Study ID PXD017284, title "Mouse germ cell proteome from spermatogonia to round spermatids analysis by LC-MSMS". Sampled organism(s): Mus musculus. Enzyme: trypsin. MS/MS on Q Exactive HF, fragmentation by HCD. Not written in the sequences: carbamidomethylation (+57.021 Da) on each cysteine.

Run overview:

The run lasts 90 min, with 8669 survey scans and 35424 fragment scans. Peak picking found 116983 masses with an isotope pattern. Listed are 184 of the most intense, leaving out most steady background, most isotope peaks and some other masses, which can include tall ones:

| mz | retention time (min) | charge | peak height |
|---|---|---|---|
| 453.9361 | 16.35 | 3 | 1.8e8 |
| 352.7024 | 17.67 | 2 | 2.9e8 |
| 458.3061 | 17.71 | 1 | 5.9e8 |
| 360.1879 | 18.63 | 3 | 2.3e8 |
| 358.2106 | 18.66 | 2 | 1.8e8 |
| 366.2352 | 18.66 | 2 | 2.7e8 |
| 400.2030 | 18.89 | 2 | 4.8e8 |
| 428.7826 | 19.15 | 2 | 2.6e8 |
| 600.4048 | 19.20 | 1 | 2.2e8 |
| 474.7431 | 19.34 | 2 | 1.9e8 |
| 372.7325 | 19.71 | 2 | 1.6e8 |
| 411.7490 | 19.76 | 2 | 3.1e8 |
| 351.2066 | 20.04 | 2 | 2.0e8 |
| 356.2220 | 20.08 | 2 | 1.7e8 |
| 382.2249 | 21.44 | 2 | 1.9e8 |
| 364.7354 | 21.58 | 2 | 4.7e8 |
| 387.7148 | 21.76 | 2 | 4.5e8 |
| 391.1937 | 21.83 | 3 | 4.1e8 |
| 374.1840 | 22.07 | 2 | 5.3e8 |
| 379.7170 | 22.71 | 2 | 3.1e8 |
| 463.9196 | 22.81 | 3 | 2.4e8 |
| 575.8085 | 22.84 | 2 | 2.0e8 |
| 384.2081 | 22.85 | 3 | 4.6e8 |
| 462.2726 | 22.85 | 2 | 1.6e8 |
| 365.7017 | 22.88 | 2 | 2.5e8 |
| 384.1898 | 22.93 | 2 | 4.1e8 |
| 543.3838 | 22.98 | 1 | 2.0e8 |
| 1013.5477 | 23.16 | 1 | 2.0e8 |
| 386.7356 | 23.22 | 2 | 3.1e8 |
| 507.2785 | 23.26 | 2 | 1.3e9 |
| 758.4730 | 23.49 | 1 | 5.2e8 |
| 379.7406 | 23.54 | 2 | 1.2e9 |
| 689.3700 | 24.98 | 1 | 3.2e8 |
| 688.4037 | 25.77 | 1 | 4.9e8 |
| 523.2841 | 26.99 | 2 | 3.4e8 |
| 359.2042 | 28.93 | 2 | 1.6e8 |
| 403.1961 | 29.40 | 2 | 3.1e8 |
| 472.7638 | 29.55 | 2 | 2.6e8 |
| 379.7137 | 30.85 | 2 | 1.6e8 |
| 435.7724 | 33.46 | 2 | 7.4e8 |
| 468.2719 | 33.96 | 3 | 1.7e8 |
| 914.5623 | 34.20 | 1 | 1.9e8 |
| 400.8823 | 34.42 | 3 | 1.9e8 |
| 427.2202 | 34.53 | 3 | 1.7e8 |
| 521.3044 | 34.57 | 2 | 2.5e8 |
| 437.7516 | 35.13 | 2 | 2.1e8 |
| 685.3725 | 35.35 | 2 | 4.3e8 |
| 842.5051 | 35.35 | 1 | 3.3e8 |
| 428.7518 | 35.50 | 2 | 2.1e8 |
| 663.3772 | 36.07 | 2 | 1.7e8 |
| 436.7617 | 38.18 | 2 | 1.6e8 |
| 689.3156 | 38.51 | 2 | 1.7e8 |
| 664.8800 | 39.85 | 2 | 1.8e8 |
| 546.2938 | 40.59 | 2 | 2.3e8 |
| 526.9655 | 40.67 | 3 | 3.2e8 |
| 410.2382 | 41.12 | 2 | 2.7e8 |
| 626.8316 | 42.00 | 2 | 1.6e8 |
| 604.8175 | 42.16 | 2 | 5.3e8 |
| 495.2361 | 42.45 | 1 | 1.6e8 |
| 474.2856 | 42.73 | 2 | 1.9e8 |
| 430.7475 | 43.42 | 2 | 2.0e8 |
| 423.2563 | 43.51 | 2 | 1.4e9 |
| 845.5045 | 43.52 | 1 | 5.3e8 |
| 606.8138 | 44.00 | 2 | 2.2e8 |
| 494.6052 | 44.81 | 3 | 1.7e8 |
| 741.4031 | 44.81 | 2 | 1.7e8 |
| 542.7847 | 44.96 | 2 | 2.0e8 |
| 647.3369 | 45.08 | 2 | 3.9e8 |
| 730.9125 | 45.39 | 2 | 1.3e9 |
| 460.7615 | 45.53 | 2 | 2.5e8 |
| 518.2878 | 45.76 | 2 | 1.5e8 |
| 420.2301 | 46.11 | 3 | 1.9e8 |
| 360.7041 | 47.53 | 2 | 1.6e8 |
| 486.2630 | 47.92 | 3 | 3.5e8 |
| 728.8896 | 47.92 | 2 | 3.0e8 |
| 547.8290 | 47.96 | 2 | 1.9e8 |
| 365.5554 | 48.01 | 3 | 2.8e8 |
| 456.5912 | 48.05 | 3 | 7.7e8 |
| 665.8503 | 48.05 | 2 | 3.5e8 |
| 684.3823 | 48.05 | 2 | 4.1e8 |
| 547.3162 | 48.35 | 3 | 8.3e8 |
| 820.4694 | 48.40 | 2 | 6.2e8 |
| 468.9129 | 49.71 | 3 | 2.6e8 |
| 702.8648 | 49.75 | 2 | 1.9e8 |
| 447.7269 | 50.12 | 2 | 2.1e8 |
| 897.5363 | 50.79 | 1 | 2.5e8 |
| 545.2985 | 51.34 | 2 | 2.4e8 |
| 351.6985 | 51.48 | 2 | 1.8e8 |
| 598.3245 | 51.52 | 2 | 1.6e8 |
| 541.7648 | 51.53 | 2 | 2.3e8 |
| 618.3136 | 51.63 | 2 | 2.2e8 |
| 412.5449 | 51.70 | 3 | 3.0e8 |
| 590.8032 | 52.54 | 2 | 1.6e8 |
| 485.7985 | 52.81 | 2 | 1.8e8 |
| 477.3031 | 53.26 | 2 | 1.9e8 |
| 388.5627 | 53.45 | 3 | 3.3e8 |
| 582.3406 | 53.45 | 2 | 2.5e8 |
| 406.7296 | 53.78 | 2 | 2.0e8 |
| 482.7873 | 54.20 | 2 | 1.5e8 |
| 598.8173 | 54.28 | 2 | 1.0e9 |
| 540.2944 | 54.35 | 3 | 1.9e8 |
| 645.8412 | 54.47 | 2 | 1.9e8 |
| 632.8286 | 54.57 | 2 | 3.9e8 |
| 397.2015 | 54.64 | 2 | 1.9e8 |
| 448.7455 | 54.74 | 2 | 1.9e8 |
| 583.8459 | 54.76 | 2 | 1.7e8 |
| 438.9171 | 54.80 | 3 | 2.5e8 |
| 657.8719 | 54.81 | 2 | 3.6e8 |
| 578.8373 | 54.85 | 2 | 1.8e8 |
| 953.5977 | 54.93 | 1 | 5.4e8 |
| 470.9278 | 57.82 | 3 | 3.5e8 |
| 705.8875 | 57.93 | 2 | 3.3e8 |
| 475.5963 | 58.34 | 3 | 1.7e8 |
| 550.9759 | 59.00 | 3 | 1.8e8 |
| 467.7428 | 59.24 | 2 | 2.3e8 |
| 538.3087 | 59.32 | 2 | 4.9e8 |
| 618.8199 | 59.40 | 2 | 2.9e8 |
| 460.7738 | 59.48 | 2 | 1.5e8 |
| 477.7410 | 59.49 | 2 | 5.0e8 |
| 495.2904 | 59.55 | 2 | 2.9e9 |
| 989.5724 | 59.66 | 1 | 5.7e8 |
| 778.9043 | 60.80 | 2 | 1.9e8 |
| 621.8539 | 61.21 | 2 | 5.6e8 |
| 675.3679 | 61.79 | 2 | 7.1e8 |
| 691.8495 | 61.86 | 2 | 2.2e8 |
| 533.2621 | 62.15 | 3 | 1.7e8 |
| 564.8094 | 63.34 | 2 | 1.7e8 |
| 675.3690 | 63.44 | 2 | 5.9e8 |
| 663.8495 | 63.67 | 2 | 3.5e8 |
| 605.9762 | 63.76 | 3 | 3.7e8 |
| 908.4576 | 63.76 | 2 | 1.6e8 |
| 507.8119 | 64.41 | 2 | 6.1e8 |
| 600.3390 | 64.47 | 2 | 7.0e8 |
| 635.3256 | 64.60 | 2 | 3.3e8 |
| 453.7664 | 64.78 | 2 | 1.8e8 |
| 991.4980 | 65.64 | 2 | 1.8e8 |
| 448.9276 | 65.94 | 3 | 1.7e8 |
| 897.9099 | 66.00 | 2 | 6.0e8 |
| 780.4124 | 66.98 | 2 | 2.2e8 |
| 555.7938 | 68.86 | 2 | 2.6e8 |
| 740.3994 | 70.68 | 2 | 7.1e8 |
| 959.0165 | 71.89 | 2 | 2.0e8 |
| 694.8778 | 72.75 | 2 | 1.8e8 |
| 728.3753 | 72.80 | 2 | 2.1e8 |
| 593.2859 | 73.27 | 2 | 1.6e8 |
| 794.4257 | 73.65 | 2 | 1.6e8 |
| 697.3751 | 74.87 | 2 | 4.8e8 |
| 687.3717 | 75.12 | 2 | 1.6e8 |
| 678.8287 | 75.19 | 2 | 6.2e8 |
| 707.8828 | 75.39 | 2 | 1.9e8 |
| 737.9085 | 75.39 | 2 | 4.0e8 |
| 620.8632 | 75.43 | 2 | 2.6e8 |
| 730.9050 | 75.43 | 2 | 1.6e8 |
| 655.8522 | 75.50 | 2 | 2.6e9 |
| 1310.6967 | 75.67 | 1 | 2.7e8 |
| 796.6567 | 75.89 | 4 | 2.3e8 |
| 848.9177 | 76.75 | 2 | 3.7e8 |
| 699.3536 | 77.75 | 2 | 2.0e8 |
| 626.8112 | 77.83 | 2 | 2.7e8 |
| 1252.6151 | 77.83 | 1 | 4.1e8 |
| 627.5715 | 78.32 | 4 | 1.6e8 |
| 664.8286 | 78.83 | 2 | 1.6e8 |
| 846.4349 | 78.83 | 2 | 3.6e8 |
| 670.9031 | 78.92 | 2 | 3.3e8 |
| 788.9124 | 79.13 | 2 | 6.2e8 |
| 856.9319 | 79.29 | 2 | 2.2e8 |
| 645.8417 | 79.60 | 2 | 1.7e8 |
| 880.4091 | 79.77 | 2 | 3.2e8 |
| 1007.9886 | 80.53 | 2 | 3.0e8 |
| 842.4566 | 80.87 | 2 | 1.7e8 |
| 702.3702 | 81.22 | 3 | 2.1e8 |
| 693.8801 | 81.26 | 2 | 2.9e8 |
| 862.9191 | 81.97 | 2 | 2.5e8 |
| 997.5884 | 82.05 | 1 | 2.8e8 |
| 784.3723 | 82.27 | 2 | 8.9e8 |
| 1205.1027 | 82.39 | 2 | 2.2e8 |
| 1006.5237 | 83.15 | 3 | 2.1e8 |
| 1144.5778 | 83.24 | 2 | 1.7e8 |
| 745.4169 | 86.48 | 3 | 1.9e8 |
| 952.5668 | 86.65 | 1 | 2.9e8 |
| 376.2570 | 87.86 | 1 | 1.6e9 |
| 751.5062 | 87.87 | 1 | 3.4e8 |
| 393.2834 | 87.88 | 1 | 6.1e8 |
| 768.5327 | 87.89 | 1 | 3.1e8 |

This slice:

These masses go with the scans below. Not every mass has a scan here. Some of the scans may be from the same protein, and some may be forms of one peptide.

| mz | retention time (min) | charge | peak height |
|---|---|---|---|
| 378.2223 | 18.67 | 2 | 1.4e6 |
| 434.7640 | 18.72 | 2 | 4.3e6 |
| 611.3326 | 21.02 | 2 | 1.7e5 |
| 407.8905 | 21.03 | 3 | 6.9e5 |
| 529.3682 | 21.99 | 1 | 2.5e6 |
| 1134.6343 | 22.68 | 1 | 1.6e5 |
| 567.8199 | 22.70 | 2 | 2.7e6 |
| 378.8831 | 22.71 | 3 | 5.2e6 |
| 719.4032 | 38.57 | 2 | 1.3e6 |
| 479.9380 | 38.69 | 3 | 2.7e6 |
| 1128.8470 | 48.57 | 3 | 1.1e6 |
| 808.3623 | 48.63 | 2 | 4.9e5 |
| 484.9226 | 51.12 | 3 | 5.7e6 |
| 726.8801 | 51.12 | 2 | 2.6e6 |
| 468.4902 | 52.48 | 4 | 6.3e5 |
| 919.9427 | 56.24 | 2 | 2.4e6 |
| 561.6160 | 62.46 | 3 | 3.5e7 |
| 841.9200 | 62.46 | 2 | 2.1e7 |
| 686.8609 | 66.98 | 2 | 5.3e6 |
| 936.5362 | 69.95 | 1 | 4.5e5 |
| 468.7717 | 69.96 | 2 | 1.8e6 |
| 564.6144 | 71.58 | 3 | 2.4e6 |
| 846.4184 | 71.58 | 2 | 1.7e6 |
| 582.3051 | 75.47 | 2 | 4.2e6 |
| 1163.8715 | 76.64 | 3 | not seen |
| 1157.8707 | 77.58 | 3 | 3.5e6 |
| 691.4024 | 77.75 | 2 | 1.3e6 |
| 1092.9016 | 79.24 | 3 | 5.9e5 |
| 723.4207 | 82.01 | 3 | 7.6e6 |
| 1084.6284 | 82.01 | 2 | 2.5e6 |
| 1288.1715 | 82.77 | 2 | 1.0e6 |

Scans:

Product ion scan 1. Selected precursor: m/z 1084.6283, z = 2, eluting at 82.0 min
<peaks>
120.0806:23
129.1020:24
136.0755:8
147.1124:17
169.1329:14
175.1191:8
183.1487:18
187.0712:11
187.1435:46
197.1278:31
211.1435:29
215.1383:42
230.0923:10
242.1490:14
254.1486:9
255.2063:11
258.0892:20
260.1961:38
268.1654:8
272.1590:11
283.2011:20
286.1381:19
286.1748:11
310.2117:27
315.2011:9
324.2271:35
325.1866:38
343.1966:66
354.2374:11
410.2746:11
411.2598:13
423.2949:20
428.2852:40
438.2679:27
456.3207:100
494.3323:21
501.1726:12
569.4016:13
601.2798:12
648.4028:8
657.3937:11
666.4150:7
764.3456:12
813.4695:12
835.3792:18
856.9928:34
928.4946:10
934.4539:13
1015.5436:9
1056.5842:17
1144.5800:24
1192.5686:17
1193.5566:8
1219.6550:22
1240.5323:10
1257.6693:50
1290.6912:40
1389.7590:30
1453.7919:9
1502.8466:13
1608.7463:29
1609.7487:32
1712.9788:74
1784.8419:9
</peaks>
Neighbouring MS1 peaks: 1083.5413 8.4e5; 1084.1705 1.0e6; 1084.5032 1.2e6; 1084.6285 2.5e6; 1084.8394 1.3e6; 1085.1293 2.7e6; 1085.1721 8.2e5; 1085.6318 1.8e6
Match: TLAGLPLLVAYKDDEIPVLK - 99%
Protein: Eukaryotic translation initiation factor 5B (Eif5b, Q05D44)
Labelled peaks:
y(1)-H2O 129.1020
imm. Y 136.0755
y(1) 147.1124
int LP-CO 183.1487
a(2) 187.1435
b(2)-H2O 197.1278
int LP 211.1435
b(2) 215.1383
int LAG 242.1490
y(2) 260.1961
b(3)-H2O 268.1654
b(3) 286.1748
int IPV 310.2117
a(4) 315.2011
int LPL 324.2271
b(4)-H2O 325.1866
b(4) 343.1966
int PLLV 423.2949
b(5)-H2O 438.2679
y(4) 456.3207
int PLLVA 494.3323
y(5) 569.4016
b(7)-H2O 648.4028
int PLLVAY 657.3937
b(7) 666.4150
y(7) 813.4695
y(8) 928.4946
y(9) 1056.5842
y(10) 1219.6550
y(11) 1290.6912
y(12) 1389.7590
b(14)-NH3 1453.7919
y(13) 1502.8466

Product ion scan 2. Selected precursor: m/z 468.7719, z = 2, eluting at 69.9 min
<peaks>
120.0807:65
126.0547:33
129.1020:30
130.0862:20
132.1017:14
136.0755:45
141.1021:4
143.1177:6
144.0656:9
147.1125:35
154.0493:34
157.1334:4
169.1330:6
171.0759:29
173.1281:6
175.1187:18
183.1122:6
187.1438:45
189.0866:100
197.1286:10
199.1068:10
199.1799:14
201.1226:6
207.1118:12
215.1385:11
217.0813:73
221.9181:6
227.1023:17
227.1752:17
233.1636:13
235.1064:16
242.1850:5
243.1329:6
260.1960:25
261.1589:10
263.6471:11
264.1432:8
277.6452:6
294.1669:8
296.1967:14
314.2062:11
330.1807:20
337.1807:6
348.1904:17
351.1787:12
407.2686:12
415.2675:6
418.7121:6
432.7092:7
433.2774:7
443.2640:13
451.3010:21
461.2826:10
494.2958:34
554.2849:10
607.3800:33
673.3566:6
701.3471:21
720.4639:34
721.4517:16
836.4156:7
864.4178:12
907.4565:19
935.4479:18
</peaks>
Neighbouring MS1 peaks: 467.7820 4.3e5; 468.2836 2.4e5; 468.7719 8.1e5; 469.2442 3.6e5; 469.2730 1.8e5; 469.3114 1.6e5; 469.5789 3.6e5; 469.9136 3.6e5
Match: SELLSFIK - 99%
Protein: Integrator complex subunit 8 (Ints8, Q80V86)
Labelled peaks:
imm. F 120.0807
y(1)-H2O 129.1020
y(1)-NH3 130.0862
y(1) 147.1125
a(2) 189.0866
b(2) 217.0813
y(2)-H2O 242.1850
y(2) 260.1960
int LLS-H2O 296.1967
int LLS 314.2062
int LSF-H2O 330.1807
int LSF 348.1904
y(3) 407.2686
y(4) 494.2958
y(5) 607.3800
y(6) 720.4639

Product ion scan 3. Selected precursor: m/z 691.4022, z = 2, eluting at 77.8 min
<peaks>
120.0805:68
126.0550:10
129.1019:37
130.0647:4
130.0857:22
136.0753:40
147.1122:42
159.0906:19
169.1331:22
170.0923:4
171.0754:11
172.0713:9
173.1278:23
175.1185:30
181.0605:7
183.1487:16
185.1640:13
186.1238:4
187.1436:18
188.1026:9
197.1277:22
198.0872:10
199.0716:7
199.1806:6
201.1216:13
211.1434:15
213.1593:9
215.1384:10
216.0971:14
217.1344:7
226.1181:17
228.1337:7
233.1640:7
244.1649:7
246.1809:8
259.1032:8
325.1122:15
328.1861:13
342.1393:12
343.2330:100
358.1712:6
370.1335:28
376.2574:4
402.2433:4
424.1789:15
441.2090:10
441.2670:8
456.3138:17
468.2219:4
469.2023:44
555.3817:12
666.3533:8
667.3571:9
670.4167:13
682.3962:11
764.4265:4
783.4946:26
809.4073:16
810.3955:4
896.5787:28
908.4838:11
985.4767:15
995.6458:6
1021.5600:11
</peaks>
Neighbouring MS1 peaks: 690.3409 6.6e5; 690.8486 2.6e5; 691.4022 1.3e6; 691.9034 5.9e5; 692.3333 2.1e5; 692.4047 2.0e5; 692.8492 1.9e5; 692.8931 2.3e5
Match: QSGNVLLDVLPVK - 99%
Protein: Centrosomal protein 192 (Cep192, E9Q4Y4)
Labelled peaks:
y(1)-H2O 129.1019
y(1)-NH3 130.0857
y(1) 147.1122
int PV-CO 169.1331
int GN 172.0713
int LP-CO 183.1487
int VL-CO 185.1640
a(2) 188.1026
int PV 197.1277
b(2)-H2O 198.0872
b(2)-NH3 199.0716
int LP 211.1434
int VL 213.1593
b(2) 216.0971
y(2) 246.1809
int SGN 259.1032
int LDV 328.1861
y(3) 343.2330
int SGNV 358.1712
b(4)-NH3 370.1335
int VLLD 441.2670
y(4) 456.3138
b(5)-H2O 468.2219
b(5)-NH3 469.2023
y(5) 555.3817
y(6) 670.4167
p-H2O 2+ 682.3962
y(7) 783.4946
b(8)-H2O 809.4073
b(8)-NH3 810.3955
y(8) 896.5787
b(9)-H2O 908.4838
y(9) 995.6458
b(10)-H2O 1021.5600

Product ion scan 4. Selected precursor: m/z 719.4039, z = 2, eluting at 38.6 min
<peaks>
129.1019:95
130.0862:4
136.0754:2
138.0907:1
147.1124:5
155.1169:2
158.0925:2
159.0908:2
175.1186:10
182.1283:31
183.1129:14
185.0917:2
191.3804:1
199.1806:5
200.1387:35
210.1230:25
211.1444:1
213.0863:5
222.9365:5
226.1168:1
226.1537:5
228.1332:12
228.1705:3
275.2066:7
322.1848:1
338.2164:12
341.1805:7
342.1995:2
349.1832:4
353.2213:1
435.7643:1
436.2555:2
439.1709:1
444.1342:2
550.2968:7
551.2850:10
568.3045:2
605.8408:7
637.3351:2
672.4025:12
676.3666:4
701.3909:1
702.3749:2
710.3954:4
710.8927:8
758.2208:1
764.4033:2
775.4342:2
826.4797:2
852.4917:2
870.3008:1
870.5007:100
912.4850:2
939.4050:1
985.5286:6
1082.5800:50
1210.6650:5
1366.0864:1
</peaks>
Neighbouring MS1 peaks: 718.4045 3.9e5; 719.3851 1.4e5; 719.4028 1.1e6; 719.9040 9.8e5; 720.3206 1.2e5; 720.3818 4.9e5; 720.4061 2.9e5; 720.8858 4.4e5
Match: QVKPDPTPLLSSR - 99%
Protein: Activating signal cointegrator 1 complex subunit 2 (Ascc2, Q91WR3)
Labelled peaks:
y(1)-NH3 158.0925
y(1) 175.1186
int PD-CO 185.0917
a(2) 200.1387
b(2)-H2O 210.1230
int PL 211.1444
int PD 213.0863
int KP 226.1537
b(2) 228.1332
int VK 228.1705
b(3)-H2O 338.2164
int KPD 341.1805
y(3) 349.1832
b(4)-NH3 436.2555
b(5)-H2O 550.2968
b(5)-NH3 551.2850
b(5) 568.3045
y(11) 2+ 605.8408
y(6) 672.4025
p-H2O 2+ 710.3954
p-NH3 2+ 710.8927
y(8)-H2O 852.4917
y(8) 870.5007
y(9) 985.5286
y(10) 1082.5800
y(11) 1210.6650

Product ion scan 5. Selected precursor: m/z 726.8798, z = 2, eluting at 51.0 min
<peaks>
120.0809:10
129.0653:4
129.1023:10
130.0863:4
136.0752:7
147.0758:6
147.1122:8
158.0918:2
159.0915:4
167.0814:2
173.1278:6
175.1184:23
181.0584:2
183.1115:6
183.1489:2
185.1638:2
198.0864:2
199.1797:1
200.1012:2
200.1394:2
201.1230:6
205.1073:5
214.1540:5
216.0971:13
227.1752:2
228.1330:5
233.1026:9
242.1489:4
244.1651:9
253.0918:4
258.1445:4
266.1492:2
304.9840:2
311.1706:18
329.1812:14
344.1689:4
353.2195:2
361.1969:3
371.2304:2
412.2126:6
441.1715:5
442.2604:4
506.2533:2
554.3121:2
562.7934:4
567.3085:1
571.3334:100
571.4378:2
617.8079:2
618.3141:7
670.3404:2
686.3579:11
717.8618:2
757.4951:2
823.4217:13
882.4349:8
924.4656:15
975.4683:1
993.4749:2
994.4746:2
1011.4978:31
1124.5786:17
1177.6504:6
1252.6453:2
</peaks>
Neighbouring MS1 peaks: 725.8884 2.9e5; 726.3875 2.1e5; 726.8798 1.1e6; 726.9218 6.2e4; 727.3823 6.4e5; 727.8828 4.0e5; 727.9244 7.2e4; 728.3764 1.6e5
Match: LSQLSTHDPLWR - 99%
Protein: F-box only protein 3 (Fbxo3, Q9DC63)
Labelled peaks:
y(1)-NH3 158.0918
imm. W 159.0915
a(2) 173.1278
y(1) 175.1184
b(2)-H2O 183.1115
int SQ-H2O 198.0864
b(2) 201.1230
int QL-CO 214.1540
int SQ 216.0971
int QL 242.1489
int HD 253.0918
b(3)-H2O 311.1706
b(3) 329.1812
y(2)-NH3 344.1689
y(2) 361.1969
y(6) 2+ 412.2126
int STHD 441.1715
b(4) 442.2604
y(8) 2+ 506.2533
y(4)-NH3 554.3121
y(9) 2+ 562.7934
y(4) 571.3334
y(10)-NH3 2+ 618.3141
y(11) 2+ 670.3404
y(5) 686.3579
y(6) 823.4217
b(8) 882.4349
y(7) 924.4656
y(8)-NH3 994.4746
y(8) 1011.4978
y(9) 1124.5786
y(10) 1252.6453

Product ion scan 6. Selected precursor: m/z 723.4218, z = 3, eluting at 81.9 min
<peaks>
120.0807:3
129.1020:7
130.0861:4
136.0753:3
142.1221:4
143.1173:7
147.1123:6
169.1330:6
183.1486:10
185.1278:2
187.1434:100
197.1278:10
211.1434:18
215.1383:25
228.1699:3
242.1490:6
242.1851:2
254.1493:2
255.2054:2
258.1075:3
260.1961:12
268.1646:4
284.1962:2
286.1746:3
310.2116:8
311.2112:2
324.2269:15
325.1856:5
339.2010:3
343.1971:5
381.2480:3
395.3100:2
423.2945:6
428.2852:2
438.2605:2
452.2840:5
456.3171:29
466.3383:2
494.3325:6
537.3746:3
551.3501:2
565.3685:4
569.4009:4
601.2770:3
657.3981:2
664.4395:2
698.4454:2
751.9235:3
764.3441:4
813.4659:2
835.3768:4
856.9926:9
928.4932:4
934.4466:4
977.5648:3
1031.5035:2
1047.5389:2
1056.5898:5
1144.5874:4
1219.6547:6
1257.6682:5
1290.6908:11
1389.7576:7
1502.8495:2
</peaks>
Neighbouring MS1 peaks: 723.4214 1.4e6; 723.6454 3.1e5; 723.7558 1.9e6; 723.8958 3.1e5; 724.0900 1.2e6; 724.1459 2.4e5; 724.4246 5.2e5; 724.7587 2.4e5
The same neutral mass as scan 1, at another charge and at about the same time. Shared peaks include that scan's y(5), y(7), y(8), y(9), y(10), y(11), y(12) and y(13).
Match: TLAGLPLLVAYKDDEIPVLK - 99%
Protein: Eukaryotic translation initiation factor 5B (Eif5b, Q05D44)
Labelled peaks:
y(1)-H2O 129.1020
y(1)-NH3 130.0861
imm. Y 136.0753
y(1) 147.1123
int LP-CO 183.1486
int LA 185.1278
a(2) 187.1434
b(2)-H2O 197.1278
int LP 211.1434
b(2) 215.1383
int LAG 242.1490
y(2)-H2O 242.1851
y(2) 260.1961
b(3)-H2O 268.1646
int LVA 284.1962
b(3) 286.1746
int IPV 310.2116
int LPL 324.2269
b(4)-H2O 325.1856
int AGLP 339.2010
b(4) 343.1971
int GLPL 381.2480
int PLLV 423.2945
y(4) 456.3171
int PLLVA 494.3325
y(5) 569.4009
int PLLVAY 657.3981
y(6) 698.4454
y(13) 2+ 751.9235
y(7) 813.4659
y(8) 928.4932
y(18) 2+ 977.5648
y(9) 1056.5898
y(10) 1219.6547
y(11) 1290.6908
y(12) 1389.7576
y(13) 1502.8495

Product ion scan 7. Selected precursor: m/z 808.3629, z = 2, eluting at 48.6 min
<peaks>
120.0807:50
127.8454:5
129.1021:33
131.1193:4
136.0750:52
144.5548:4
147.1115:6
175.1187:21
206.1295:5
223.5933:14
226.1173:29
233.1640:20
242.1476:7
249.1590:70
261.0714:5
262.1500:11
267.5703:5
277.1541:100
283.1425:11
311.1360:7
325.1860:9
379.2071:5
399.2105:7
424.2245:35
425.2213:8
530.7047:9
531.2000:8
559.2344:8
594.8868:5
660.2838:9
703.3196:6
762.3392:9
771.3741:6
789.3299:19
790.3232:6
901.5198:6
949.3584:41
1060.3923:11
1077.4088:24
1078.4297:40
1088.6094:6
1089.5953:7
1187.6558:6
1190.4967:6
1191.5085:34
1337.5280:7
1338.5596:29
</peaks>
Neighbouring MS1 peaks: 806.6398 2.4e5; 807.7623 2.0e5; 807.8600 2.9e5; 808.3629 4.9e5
Match: NKEM(ox)DIDESLYSR - 85%
Protein: Ubiquitin-like modifier-activating enzyme 1 Y (Uba1y, P31254)
Labelled peaks:
imm. Y 136.0750
y(1) 175.1187
b(2)-NH3 226.1173
y(2) 262.1500
b(9)-NH3 2+ 531.2000
b(9) 1078.4297
b(10) 1191.5085

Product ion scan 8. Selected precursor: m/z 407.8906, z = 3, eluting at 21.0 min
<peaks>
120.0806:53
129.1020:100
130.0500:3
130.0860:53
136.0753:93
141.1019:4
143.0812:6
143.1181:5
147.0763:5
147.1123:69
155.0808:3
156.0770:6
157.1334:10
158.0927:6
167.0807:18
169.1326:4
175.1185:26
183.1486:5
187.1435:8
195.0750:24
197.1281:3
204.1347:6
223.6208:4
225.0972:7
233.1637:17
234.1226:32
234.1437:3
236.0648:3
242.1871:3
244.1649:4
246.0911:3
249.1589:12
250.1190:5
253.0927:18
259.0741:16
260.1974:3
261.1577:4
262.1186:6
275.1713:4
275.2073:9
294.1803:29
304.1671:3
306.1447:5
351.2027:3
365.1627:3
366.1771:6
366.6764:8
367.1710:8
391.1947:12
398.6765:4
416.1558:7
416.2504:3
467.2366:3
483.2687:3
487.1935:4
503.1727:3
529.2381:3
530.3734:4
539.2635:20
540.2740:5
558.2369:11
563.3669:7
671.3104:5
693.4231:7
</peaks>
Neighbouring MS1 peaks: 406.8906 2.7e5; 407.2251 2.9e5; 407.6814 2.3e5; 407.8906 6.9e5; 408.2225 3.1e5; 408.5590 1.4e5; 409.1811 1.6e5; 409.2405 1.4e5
Match: YIDHYAAIKK - 90%
Protein: F-box only protein 3 (Fbxo3, Q9DC63)
Labelled peaks:
y(1)-H2O 129.1020
y(1)-NH3 130.0860
imm. Y 136.0753
y(1) 147.1123
a(2) 249.1589
y(2) 275.2073
int YAA 306.1447
int IDH 366.1771
int DHY 416.1558
int DHYA 487.1935
b(4) 529.2381
y(6) 693.4231

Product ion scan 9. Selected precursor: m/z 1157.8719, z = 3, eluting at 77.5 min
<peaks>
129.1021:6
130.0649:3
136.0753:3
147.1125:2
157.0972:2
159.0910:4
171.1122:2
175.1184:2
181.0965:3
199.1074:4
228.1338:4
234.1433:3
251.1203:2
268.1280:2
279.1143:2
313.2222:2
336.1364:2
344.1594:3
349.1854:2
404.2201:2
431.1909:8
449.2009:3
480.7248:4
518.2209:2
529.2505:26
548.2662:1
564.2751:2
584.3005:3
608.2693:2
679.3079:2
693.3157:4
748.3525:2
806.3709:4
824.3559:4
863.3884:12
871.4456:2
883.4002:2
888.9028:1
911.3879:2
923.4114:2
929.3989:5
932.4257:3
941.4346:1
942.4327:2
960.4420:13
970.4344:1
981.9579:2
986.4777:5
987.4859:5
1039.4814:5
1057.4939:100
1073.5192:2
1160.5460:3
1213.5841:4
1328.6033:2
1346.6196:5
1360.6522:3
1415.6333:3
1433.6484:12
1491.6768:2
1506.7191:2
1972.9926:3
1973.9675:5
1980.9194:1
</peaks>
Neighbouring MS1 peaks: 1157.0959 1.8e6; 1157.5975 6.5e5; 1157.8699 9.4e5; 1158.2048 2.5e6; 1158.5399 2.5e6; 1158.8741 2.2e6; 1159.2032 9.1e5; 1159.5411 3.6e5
Match: KVSGPDSSLDSSWSPTYSVMFGVPPGPTNEMSK - 99%
Protein: Ubiquitin-like modifier-activating enzyme 1 Y (Uba1y, P31254)
Labelled peaks:
y(1)-H2O 129.1021
imm. Y 136.0753
y(1) 147.1125
int GV 157.0972
imm. W 159.0910
int PT-CO 171.1122
int PT-H2O 181.0965
int PT 199.1074
y(2) 234.1433
int MF-CO 251.1203
int MF 279.1143
int MFG 336.1364
int PPGP 349.1854
int SPTY 449.2009
y(9) 2+ 480.7248
y(10) 2+ 529.2505
int PTYSV 548.2662
int PPGPTN 564.2751
b(6) 584.3005
y(5) 608.2693
int PTYSVM 679.3079
y(7) 806.3709
y(8) 863.3884
b(9) 871.4456
b(17)-H2O 2+ 888.9028
b(18)-H2O 2+ 932.4257
b(18) 2+ 941.4346
y(9)-H2O 942.4327
y(9) 960.4420
b(19)-H2O 2+ 981.9579
b(10) 986.4777
b(10) iso1 987.4859
y(10)-H2O 1039.4814
y(10) 1057.4939
b(11) 1073.5192
b(12) 1160.5460
y(12) 1213.5841
b(13)-H2O 1328.6033
b(13) 1346.6196
y(13) 1360.6522
b(14)-H2O 1415.6333
b(14) 1433.6484
y(14) 1491.6768
b(19) 1980.9194

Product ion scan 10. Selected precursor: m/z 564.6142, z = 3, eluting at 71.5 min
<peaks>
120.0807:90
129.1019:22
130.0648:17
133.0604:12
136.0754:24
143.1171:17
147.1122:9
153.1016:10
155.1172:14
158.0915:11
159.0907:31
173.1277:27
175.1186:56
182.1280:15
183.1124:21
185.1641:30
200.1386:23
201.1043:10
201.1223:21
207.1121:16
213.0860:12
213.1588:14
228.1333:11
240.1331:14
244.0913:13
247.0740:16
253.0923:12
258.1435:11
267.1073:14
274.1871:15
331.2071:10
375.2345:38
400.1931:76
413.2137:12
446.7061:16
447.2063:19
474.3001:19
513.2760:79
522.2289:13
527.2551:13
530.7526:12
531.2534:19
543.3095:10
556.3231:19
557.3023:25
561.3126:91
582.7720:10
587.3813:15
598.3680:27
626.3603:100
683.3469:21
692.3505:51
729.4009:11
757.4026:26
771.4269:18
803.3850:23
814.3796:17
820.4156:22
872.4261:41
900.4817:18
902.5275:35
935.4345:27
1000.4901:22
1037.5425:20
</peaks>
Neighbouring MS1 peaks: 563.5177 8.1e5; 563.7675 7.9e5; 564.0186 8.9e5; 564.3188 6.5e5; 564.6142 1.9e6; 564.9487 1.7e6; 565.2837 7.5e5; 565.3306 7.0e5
Match: RQDLLMDQMWTVR - 99%
Protein: Isoform 2 of Protein lin-28 homolog B (Lin28b, Q45KJ6-2) (or a close relative)
Labelled peaks:
y(1)-NH3 158.0915
imm. W 159.0907
int TV-CO 173.1277
y(1) 175.1186
int TV-H2O 183.1124
int TV 201.1223
int QD 244.0913
int MD 247.0740
y(2) 274.1871
y(3) 375.2345
b(3) 400.1931
b(4) 513.2760
y(4)-H2O 543.3095
y(4) 561.3126
a(5) 598.3680
b(5) 626.3603
y(5) 692.3505
a(6) 729.4009
b(6) 757.4026
y(6)-NH3 803.3850
y(6) 820.4156
b(7) 872.4261
y(7) 935.4345
b(8) 1000.4901

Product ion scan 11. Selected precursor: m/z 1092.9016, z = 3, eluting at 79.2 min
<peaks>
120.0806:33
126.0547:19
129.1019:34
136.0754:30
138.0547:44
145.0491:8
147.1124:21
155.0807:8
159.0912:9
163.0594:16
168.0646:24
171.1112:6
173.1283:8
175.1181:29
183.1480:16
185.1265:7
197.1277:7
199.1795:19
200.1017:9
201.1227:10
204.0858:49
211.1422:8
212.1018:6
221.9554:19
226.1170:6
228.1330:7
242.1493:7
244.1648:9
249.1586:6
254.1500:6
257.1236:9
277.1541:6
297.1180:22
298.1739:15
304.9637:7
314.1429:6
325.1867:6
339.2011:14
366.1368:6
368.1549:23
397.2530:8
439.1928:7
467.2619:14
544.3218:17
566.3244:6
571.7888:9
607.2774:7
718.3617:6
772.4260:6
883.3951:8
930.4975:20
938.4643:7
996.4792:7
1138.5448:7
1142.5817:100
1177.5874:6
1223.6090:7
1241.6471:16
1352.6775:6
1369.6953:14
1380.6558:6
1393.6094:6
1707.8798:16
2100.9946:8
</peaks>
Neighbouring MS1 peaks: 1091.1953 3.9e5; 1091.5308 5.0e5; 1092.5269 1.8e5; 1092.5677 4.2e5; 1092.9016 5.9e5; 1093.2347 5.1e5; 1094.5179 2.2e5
Match: QANAASVQGQSLLGGVSPLQQVPDSALDFHLK picked at isotope +1 - 90%
Protein: Centrosomal protein 192 (Cep192, E9Q4Y4)
Labelled peaks:
imm. F 120.0806
y(1)-H2O 129.1019
y(1) 147.1124
b(2) 200.1017
int LGG 228.1330
int ANA 257.1236
b(3)-NH3 297.1180
int SPL 298.1739
b(3) 314.1429
int QVP 325.1867
int PLQ 339.2011
b(4)-NH3 368.1549
y(3) 397.2530
b(5)-NH3 439.1928
y(4) 544.3218
int PLQQV 566.3244
y(10) 2+ 571.7888
y(6) 772.4260
y(8) 930.4975
b(12)-NH3 1138.5448
y(10) 1142.5817
y(11)-H2O 1223.6090
y(11) 1241.6471
y(12)-NH3 1352.6775
y(12) 1369.6953
y(15) 1707.8798

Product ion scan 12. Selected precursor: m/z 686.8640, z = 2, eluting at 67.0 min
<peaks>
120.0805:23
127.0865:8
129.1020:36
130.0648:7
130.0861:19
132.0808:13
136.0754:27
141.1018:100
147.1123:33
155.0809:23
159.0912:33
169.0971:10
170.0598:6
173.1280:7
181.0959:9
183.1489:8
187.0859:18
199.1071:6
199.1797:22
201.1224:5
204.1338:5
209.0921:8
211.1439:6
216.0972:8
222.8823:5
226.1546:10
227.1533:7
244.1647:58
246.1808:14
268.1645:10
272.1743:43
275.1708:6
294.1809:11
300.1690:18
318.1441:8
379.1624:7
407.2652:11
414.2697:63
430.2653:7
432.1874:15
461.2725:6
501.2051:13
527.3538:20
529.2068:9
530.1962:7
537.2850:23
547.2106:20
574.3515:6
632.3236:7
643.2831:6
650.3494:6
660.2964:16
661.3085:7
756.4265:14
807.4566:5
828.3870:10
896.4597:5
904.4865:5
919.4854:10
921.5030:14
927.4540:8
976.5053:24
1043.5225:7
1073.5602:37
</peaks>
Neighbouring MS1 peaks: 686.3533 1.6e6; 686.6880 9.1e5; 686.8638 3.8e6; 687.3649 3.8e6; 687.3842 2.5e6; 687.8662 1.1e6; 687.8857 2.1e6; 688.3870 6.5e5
Match: IWPGYNDLPAVK - 99%
Protein: Cyclin-dependent kinase 11B (Cdk11b, P24788)
Labelled peaks:
y(1)-H2O 129.1020
y(1)-NH3 130.0861
imm. Y 136.0754
y(1) 147.1123
imm. W 159.0912
y(2) 246.1808
int PAV 268.1645
a(2) 272.1743
b(2) 300.1690
int PGY 318.1441
y(4) 414.2697
int PGYN 432.1874
y(5) 527.3538
y(10) 2+ 537.2850
int PGYND 547.2106
int PGYNDL 660.2964
y(7) 756.4265
y(8) 919.4854
y(9) 976.5053
y(10) 1073.5602

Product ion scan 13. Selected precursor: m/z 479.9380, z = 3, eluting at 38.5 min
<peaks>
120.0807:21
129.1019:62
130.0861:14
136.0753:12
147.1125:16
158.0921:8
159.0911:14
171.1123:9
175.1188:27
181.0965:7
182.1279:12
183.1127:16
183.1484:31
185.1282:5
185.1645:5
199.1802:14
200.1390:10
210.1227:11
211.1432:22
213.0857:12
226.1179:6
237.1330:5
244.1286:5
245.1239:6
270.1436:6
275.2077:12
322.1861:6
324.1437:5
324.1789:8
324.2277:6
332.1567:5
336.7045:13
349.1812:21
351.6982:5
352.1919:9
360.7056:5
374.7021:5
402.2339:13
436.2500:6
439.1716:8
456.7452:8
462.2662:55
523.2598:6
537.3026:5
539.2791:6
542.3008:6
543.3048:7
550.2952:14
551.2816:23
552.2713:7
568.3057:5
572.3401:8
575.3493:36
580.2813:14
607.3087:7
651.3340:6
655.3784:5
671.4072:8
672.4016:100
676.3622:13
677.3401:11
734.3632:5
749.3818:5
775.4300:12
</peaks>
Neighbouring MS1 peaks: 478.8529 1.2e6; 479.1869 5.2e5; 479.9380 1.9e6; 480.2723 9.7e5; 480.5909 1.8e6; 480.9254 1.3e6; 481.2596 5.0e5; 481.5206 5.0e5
The same neutral mass as scan 4, in a different charge state and at about the same time. The peaks in common include scan 4's b(5), y(1), y(3) and y(6).
Match: QVKPDPTPLLSSR - 99%
Protein: Activating signal cointegrator 1 complex subunit 2 (Ascc2, Q91WR3)
Labelled peaks:
y(1)-NH3 158.0921
y(1) 175.1188
int PL-CO 183.1484
a(2) 200.1390
b(2)-H2O 210.1227
int PL 211.1432
int PD 213.0857
y(2)-NH3 245.1239
b(6)-H2O 2+ 324.1789
int PLL 324.2277
y(3)-NH3 332.1567
y(6) 2+ 336.7045
y(3) 349.1812
b(7)-H2O 2+ 374.7021
b(4)-NH3 436.2500
y(4) 462.2662
b(5)-H2O 550.2952
b(5)-NH3 551.2816
b(5) 568.3057
y(5) 575.3493
y(12) 2+ 655.3784
y(6) 672.4016
b(7)-NH3 749.3818

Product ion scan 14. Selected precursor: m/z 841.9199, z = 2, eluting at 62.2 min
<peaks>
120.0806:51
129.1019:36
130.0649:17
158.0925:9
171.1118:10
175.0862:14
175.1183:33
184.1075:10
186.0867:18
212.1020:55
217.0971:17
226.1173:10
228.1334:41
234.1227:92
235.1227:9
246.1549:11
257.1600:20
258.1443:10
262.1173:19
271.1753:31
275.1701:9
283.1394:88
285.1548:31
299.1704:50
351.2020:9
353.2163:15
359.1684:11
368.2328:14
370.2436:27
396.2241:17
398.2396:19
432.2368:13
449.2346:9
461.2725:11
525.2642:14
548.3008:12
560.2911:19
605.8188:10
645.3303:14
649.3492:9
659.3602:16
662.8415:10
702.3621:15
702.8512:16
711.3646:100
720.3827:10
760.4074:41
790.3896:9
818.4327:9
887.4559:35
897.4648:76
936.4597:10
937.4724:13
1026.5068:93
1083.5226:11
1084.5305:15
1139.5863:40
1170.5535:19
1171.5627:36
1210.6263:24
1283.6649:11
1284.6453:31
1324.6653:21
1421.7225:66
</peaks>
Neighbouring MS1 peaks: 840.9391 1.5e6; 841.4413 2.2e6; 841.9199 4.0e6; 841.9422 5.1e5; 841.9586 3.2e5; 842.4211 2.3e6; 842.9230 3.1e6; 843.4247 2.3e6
Match: NFPNAIEHTVQWAR - 99%
Protein: Ubiquitin-like modifier-activating enzyme 1 Y (Uba1y, P31254)
Labelled peaks:
imm. F 120.0806
y(1)-NH3 158.0925
y(1) 175.1183
int PN-CO 184.1075
int NA 186.0867
int PN 212.1020
a(2) 234.1227
y(2) 246.1549
b(2) 262.1173
int PNA 283.1394
b(3) 359.1684
int PNAI 396.2241
y(3) 432.2368
y(7) 2+ 449.2346
int PNAIE 525.2642
y(4) 560.2911
y(10) 2+ 605.8188
y(5) 659.3602
y(11) 2+ 662.8415
y(12)-H2O 2+ 702.3621
y(12)-NH3 2+ 702.8512
y(12) 2+ 711.3646
y(6) 760.4074
y(7) 897.4648
y(8) 1026.5068
y(9) 1139.5863
y(10) 1210.6263
y(11) 1324.6653
y(12) 1421.7225
Probable co-eluting peptide: LGGAVLSFSEATSSVQK/2 at m/z 840.94, with b(2) 171.1118, b(3) 228.1334, y(2) 275.1701, b(4) 299.1704, b(5) 398.2396, y(4) 461.2725, y(5) 548.3008, y(6) 649.3492, y(7) 720.3827, y(9) 936.4597, y(10) 1083.5226, y(11) 1170.5535

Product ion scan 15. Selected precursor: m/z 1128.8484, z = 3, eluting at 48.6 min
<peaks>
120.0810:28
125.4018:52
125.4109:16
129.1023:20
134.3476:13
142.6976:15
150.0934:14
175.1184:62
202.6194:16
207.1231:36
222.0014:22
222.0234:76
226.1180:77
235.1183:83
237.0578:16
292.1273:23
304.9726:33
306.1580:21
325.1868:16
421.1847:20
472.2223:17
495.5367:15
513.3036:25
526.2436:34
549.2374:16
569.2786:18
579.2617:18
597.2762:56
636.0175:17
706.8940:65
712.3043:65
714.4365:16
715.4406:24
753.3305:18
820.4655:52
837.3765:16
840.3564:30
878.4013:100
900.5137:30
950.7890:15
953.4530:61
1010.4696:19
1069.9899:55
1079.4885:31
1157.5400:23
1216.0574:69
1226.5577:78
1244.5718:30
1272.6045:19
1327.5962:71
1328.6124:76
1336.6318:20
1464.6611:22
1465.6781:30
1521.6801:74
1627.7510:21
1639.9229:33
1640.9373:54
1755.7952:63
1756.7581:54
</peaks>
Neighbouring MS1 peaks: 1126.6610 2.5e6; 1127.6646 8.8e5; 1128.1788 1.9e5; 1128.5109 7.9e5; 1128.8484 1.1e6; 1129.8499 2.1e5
Match: no peptide assigned

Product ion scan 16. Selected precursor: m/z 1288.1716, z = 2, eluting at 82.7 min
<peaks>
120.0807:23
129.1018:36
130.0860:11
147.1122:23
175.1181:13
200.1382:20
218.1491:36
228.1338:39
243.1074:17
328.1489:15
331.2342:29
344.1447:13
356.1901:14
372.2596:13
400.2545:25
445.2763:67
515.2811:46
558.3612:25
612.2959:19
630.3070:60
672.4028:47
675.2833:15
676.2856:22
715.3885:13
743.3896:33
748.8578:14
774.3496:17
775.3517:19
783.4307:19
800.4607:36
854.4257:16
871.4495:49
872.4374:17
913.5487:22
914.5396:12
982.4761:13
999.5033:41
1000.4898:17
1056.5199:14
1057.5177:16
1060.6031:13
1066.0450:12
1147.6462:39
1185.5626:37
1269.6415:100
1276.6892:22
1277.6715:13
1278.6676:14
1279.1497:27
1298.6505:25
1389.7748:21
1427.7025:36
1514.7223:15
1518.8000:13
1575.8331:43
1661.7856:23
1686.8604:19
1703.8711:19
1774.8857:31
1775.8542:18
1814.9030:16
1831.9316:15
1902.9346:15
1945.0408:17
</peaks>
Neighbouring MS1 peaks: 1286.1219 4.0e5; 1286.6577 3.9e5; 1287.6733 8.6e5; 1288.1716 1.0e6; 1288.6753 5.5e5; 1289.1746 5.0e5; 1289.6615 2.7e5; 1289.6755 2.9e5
Match: unidentified

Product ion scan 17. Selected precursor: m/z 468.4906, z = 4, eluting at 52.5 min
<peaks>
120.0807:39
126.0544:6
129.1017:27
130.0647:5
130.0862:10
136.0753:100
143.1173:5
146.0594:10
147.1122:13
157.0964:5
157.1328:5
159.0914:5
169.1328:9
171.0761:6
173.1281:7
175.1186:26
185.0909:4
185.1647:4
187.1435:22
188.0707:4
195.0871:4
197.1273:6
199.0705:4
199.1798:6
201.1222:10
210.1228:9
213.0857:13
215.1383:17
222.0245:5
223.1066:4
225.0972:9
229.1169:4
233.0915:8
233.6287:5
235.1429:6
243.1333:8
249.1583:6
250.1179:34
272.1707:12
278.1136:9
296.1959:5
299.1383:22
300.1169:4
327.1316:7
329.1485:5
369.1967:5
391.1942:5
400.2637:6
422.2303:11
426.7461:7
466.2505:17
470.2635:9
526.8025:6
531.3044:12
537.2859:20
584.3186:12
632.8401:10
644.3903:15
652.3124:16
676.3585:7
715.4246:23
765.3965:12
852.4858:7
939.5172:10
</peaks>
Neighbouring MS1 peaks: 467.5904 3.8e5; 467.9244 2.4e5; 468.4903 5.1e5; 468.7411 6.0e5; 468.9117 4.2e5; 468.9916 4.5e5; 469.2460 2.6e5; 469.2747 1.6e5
Match: NYIESPDLSHALMKPR - 99%
Protein: Centrosomal protein 192 (Cep192, E9Q4Y4)
Labelled peaks:
imm. Y 136.0753
int SP-CO 157.0964
int LS-CO 173.1281
y(1) 175.1186
int SP 185.0909
int LS 201.1222
int PD 213.0857
int IE-CO 215.1383
int SH 225.0972
int DL 229.1169
int IE 243.1333
a(2) 250.1179
y(2) 272.1707
b(2) 278.1136
int SPD 300.1169
b(3) 391.1942
y(3) 400.2637
y(11) 3+ 422.2303
y(7) 2+ 426.7461
y(8) 2+ 470.2635
y(9) 2+ 526.8025
y(4) 531.3044
y(10) 2+ 584.3186
y(11) 2+ 632.8401
y(5) 644.3903
y(12) 2+ 676.3585
y(6) 715.4246
y(7) 852.4858
y(8) 939.5172
Probable co-eluting peptide: YYVTIIDAPGHR/3 at m/z 468.91, with b(2) 327.1316, y(3) 369.1967, y(4) 466.2505, y(5) 537.2859, y(6) 652.3124, y(7) 765.3965

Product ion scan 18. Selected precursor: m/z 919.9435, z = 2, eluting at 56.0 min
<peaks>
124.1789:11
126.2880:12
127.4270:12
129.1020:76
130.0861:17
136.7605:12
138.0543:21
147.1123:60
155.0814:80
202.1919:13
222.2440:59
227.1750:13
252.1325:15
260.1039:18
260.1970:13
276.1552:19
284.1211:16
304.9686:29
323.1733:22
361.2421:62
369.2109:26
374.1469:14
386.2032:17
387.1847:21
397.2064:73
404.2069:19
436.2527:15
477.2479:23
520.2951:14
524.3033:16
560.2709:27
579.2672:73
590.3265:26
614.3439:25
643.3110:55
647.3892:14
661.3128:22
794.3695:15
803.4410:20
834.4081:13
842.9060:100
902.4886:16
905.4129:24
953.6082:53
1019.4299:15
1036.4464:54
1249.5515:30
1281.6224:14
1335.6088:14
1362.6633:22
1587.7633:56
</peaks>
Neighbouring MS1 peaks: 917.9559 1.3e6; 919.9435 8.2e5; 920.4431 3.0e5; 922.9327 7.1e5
Match: PGPPQLNVMNQMQQEK - 99%
Protein: Integrator complex subunit 8 (Ints8, Q80V86)
Labelled peaks:
y(1)-H2O 129.1020
y(1)-NH3 130.0861
y(1) 147.1123
b(2) 155.0814
b(3) 252.1325
int QM 260.1039
y(2) 276.1552
int MNQ 374.1469
y(3)-H2O 386.2032
y(3)-NH3 387.1847
y(3) 404.2069
int PPQL 436.2527
b(5) 477.2479
b(6) 590.3265
y(13) 2+ 794.3695
b(8) 803.4410
y(14)-NH3 2+ 834.4081
y(14) 2+ 842.9060
y(7) 905.4129
y(8)-NH3 1019.4299
y(8) 1036.4464
y(10) 1249.5515
y(11) 1362.6633
y(13) 1587.7633

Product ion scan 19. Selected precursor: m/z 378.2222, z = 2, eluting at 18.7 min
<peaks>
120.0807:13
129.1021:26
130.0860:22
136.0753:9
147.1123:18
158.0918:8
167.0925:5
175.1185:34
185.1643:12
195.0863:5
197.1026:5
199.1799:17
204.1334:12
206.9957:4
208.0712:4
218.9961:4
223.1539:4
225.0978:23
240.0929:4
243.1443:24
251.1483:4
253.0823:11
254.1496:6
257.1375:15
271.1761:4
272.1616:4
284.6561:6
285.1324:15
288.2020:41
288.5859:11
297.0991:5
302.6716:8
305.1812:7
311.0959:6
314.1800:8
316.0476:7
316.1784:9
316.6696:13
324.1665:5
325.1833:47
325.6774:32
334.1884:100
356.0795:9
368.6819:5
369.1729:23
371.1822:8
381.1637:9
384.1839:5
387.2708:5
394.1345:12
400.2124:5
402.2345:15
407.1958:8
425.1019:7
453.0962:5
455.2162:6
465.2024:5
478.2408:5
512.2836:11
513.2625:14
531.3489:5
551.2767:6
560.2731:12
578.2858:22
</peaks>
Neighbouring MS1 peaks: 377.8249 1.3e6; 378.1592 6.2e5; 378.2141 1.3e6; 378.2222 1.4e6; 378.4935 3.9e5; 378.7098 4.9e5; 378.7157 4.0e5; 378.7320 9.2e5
Match: unidentified

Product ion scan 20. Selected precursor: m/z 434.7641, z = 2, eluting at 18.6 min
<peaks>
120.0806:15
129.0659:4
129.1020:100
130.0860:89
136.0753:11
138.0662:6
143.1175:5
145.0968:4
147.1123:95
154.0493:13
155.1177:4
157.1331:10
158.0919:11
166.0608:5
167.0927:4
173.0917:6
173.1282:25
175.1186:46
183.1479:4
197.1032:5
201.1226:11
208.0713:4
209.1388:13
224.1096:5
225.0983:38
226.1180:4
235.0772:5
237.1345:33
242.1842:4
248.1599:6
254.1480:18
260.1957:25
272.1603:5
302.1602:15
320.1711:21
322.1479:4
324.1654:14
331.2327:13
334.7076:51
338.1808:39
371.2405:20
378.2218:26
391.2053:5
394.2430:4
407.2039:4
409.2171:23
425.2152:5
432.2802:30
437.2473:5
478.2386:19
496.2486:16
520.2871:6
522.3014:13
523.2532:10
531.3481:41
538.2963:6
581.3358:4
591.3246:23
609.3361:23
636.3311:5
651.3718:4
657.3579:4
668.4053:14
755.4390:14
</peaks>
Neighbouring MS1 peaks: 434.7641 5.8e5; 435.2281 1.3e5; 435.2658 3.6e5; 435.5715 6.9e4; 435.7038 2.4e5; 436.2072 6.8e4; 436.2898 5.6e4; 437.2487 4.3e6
Match: LSHVTALK - 99%
Protein: Glycerophosphocholine phosphodiesterase GPCPD1 (Gpcpd1, Q8C0L9)
Labelled peaks:
y(1)-H2O 129.1020
y(1)-NH3 130.0860
int TA-CO 145.0968
y(1) 147.1123
int TA 173.0917
a(2) 173.1282
int SH-CO 197.1032
b(2) 201.1226
int HV-CO 209.1388
int SH 225.0983
int HV 237.1345
y(2)-H2O 242.1842
int VTA-H2O 254.1480
y(2) 260.1957
int VTA 272.1603
b(3)-H2O 320.1711
int SHV 324.1654
y(3) 331.2327
y(6) 2+ 334.7076
b(3) 338.1808
y(7) 2+ 378.2218
int HVTA 409.2171
int SHVT 425.2152
y(4) 432.2802
b(4) 437.2473
b(5)-H2O 520.2871
y(5) 531.3481
b(5) 538.2963
a(6) 581.3358
b(6)-H2O 591.3246
b(6) 609.3361
y(6) 668.4053
y(7) 755.4390

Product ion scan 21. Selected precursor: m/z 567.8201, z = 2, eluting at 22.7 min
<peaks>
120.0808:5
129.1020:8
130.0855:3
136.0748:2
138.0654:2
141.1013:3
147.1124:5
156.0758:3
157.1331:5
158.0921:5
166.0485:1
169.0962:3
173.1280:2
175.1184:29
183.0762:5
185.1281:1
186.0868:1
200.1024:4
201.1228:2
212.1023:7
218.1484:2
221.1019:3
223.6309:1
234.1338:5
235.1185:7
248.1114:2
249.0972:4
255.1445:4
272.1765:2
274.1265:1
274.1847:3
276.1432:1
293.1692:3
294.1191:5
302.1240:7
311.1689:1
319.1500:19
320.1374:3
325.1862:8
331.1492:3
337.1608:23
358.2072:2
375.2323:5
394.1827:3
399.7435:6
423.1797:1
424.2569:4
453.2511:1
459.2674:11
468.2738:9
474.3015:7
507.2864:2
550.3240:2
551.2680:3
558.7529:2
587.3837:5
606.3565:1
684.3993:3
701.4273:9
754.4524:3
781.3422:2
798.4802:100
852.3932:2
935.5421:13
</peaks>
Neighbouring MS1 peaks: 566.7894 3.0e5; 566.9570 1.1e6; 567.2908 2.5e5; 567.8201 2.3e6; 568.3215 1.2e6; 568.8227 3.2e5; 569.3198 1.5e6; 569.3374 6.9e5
Match: AQHPNIVTVR - 99%
Protein: Cyclin-dependent kinase 11B (Cdk11b, P24788)
Labelled peaks:
y(1)-NH3 158.0921
int VT-CO 173.1280
y(1) 175.1184
b(2)-NH3 183.0762
b(2) 200.1024
int VT 201.1228
int PN 212.1023
int HP 235.1185
y(2) 274.1847
b(3)-H2O 319.1500
b(3)-NH3 320.1374
int PNI 325.1862
b(3) 337.1608
y(3)-NH3 358.2072
y(3) 375.2323
y(7) 2+ 399.7435
int PNIV 424.2569
y(8)-H2O 2+ 459.2674
y(8) 2+ 468.2738
y(4) 474.3015
y(5) 587.3837
y(6)-NH3 684.3993
y(6) 701.4273
y(7) 798.4802
y(8) 935.5421

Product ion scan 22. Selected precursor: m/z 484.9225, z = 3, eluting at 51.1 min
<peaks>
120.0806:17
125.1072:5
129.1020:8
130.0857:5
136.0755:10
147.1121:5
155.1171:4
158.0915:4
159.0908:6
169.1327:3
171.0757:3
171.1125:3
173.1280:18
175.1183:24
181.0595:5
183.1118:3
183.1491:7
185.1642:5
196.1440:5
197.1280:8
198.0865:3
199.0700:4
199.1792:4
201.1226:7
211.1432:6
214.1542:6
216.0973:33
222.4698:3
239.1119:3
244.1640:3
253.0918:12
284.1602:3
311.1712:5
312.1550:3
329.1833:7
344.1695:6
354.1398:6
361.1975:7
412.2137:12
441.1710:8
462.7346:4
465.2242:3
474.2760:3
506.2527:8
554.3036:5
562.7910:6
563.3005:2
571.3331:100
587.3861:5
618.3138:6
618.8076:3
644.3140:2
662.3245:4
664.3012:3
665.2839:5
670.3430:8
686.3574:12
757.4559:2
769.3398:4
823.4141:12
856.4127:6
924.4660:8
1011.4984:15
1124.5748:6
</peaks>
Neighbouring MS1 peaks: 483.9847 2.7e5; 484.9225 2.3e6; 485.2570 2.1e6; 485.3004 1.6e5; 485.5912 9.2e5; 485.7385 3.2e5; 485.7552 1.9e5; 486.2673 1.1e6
The same neutral mass as scan 5, in a different charge state and at about the same time. The peaks in common include that scan's y(6), y(6) 2+, y(7), y(8), y(8) 2+, y(9), y(9) 2+ and y(11) 2+.
Match: LSQLSTHDPLWR - 99%
Protein: F-box only protein 3 (Fbxo3, Q9DC63)
Labelled peaks:
y(1)-NH3 158.0915
imm. W 159.0908
a(2) 173.1280
y(1) 175.1183
b(2)-H2O 183.1118
int PL-CO 183.1491
int SQ-H2O 198.0865
b(2) 201.1226
int PL 211.1432
int SQ 216.0973
int TH 239.1119
int HD 253.0918
b(3)-H2O 311.1712
b(3)-NH3 312.1550
b(3) 329.1833
y(2)-NH3 344.1695
int THD 354.1398
y(2) 361.1975
y(6) 2+ 412.2137
int STHD 441.1710
y(7) 2+ 462.7346
y(3) 474.2760
y(8) 2+ 506.2527
y(4)-NH3 554.3036
y(9) 2+ 562.7910
y(4) 571.3331
y(10)-NH3 2+ 618.3138
y(11) 2+ 670.3430
y(5) 686.3574
y(6) 823.4141
y(7) 924.4660
y(8) 1011.4984
y(9) 1124.5748

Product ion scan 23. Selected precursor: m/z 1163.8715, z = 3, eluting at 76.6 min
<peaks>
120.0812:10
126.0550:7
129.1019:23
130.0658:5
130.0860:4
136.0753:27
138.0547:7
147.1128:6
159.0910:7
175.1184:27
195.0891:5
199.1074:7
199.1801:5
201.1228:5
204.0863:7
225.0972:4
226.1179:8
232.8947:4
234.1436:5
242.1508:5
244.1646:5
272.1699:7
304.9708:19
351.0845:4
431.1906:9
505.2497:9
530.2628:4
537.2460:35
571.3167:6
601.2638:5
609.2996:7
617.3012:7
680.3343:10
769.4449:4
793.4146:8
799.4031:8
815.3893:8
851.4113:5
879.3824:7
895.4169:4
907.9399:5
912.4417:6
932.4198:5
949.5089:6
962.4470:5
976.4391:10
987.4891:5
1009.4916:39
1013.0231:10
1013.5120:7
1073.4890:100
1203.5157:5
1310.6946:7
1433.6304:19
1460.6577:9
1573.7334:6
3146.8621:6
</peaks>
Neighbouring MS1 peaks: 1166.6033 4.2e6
Match: KVSGPDSSLDSSWSPTYSVMFGVPPGPTNEM(ox)SK picked at isotope +2 - 55%
Protein: Ubiquitin-like modifier-activating enzyme 1 Y (Uba1y, P31254), if the peptide is right
Labelled peaks:
imm. F 120.0812
y(1)-H2O 129.1019
y(1)-NH3 130.0860
imm. Y 136.0753
y(1) 147.1128
imm. W 159.0910
int PT 199.1074
int SL 201.1228
y(2) 234.1436
y(8)-H2O 2+ 431.1906
y(10)-CH4SO 2+ 505.2497
y(10) 2+ 537.2460
y(8)-CH4SO 815.3893
y(8) 879.3824
y(9)-CH4SO 912.4417
b(18)-H2O 2+ 932.4198
y(9) 976.4391
y(10)-CH4SO 1009.4916
y(10) 1073.4890
b(14) 1433.6304

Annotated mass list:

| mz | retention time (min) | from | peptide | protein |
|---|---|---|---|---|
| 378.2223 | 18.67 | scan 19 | not assigned | - |
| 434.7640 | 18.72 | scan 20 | LSHVTALK | Gpcpd1 |
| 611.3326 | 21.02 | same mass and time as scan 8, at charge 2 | YIDHYAAIKK | Fbxo3 |
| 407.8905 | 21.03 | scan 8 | YIDHYAAIKK | Fbxo3 |
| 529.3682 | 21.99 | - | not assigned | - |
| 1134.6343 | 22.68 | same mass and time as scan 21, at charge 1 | AQHPNIVTVR | Cdk11b |
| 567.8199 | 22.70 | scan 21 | AQHPNIVTVR | Cdk11b |
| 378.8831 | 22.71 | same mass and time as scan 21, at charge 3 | AQHPNIVTVR | Cdk11b |
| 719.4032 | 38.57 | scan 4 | QVKPDPTPLLSSR | Ascc2 |
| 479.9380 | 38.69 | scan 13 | QVKPDPTPLLSSR | Ascc2 |
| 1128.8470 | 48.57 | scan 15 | not assigned | - |
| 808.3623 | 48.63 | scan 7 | NKEM(ox)DIDESLYSR | Uba1y |
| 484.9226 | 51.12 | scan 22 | LSQLSTHDPLWR | Fbxo3 |
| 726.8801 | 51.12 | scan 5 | LSQLSTHDPLWR | Fbxo3 |
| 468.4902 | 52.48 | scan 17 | NYIESPDLSHALMKPR | Cep192 |
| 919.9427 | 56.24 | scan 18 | PGPPQLNVMNQMQQEK | Ints8 |
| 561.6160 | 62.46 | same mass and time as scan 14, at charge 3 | NFPNAIEHTVQWAR | Uba1y |
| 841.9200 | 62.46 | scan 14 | NFPNAIEHTVQWAR | Uba1y |
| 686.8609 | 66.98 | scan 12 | IWPGYNDLPAVK | Cdk11b |
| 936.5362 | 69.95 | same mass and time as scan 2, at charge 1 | SELLSFIK | Ints8 |
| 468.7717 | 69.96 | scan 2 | SELLSFIK | Ints8 |
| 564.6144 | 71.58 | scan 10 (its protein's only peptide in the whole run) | RQDLLMDQMWTVR | Lin28b (or a close relative) (rests on one peptide) |
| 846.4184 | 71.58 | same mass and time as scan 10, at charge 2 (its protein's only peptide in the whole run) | RQDLLMDQMWTVR | Lin28b (or a close relative) (rests on one peptide) |
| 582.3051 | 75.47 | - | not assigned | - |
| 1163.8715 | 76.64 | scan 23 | KVSGPDSSLDSSWSPTYSVMFGVPPGPTNEM(ox)SK picked at isotope +2 (uncertain) | Uba1y, if the peptide is right |
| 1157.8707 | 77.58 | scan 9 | KVSGPDSSLDSSWSPTYSVMFGVPPGPTNEMSK | Uba1y |
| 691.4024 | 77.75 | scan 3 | QSGNVLLDVLPVK | Cep192 |
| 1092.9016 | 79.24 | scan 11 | QANAASVQGQSLLGGVSPLQQVPDSALDFHLK picked at isotope +1 | Cep192 |
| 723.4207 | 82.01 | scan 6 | TLAGLPLLVAYKDDEIPVLK | Eif5b |
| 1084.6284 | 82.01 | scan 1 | TLAGLPLLVAYKDDEIPVLK | Eif5b |
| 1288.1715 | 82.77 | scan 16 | not assigned | - |

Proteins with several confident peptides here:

- Scans 2 and 18: 2 peptides of Integrator complex subunit 8 (Ints8, Q80V86). These scans cover residues 166-181 and 755-762 of its 995 residues.
- Scans 3, 11 and 17: 3 peptides of Centrosomal protein 192 (Cep192, E9Q4Y4). These scans cover residues 105-120, 125-156 and 2070-2082 of its 2514 residues.
- Scans 5, 8 and 22: 2 peptides of F-box only protein 3 (Fbxo3, Q9DC63). These scans cover residues 43-54 and 89-98 of its 480 residues.
- Scans 7, 9 and 14: 3 peptides of Ubiquitin-like modifier-activating enzyme 1 Y (Uba1y, P31254). These scans cover residues 11-56 and 635-648 of its 1058 residues. Scan 23 may belong here too.
- Scans 12 and 21: 2 peptides of Cyclin-dependent kinase 11B (Cdk11b, P24788). These scans cover residues 481-490 and 650-661 of its 784 residues.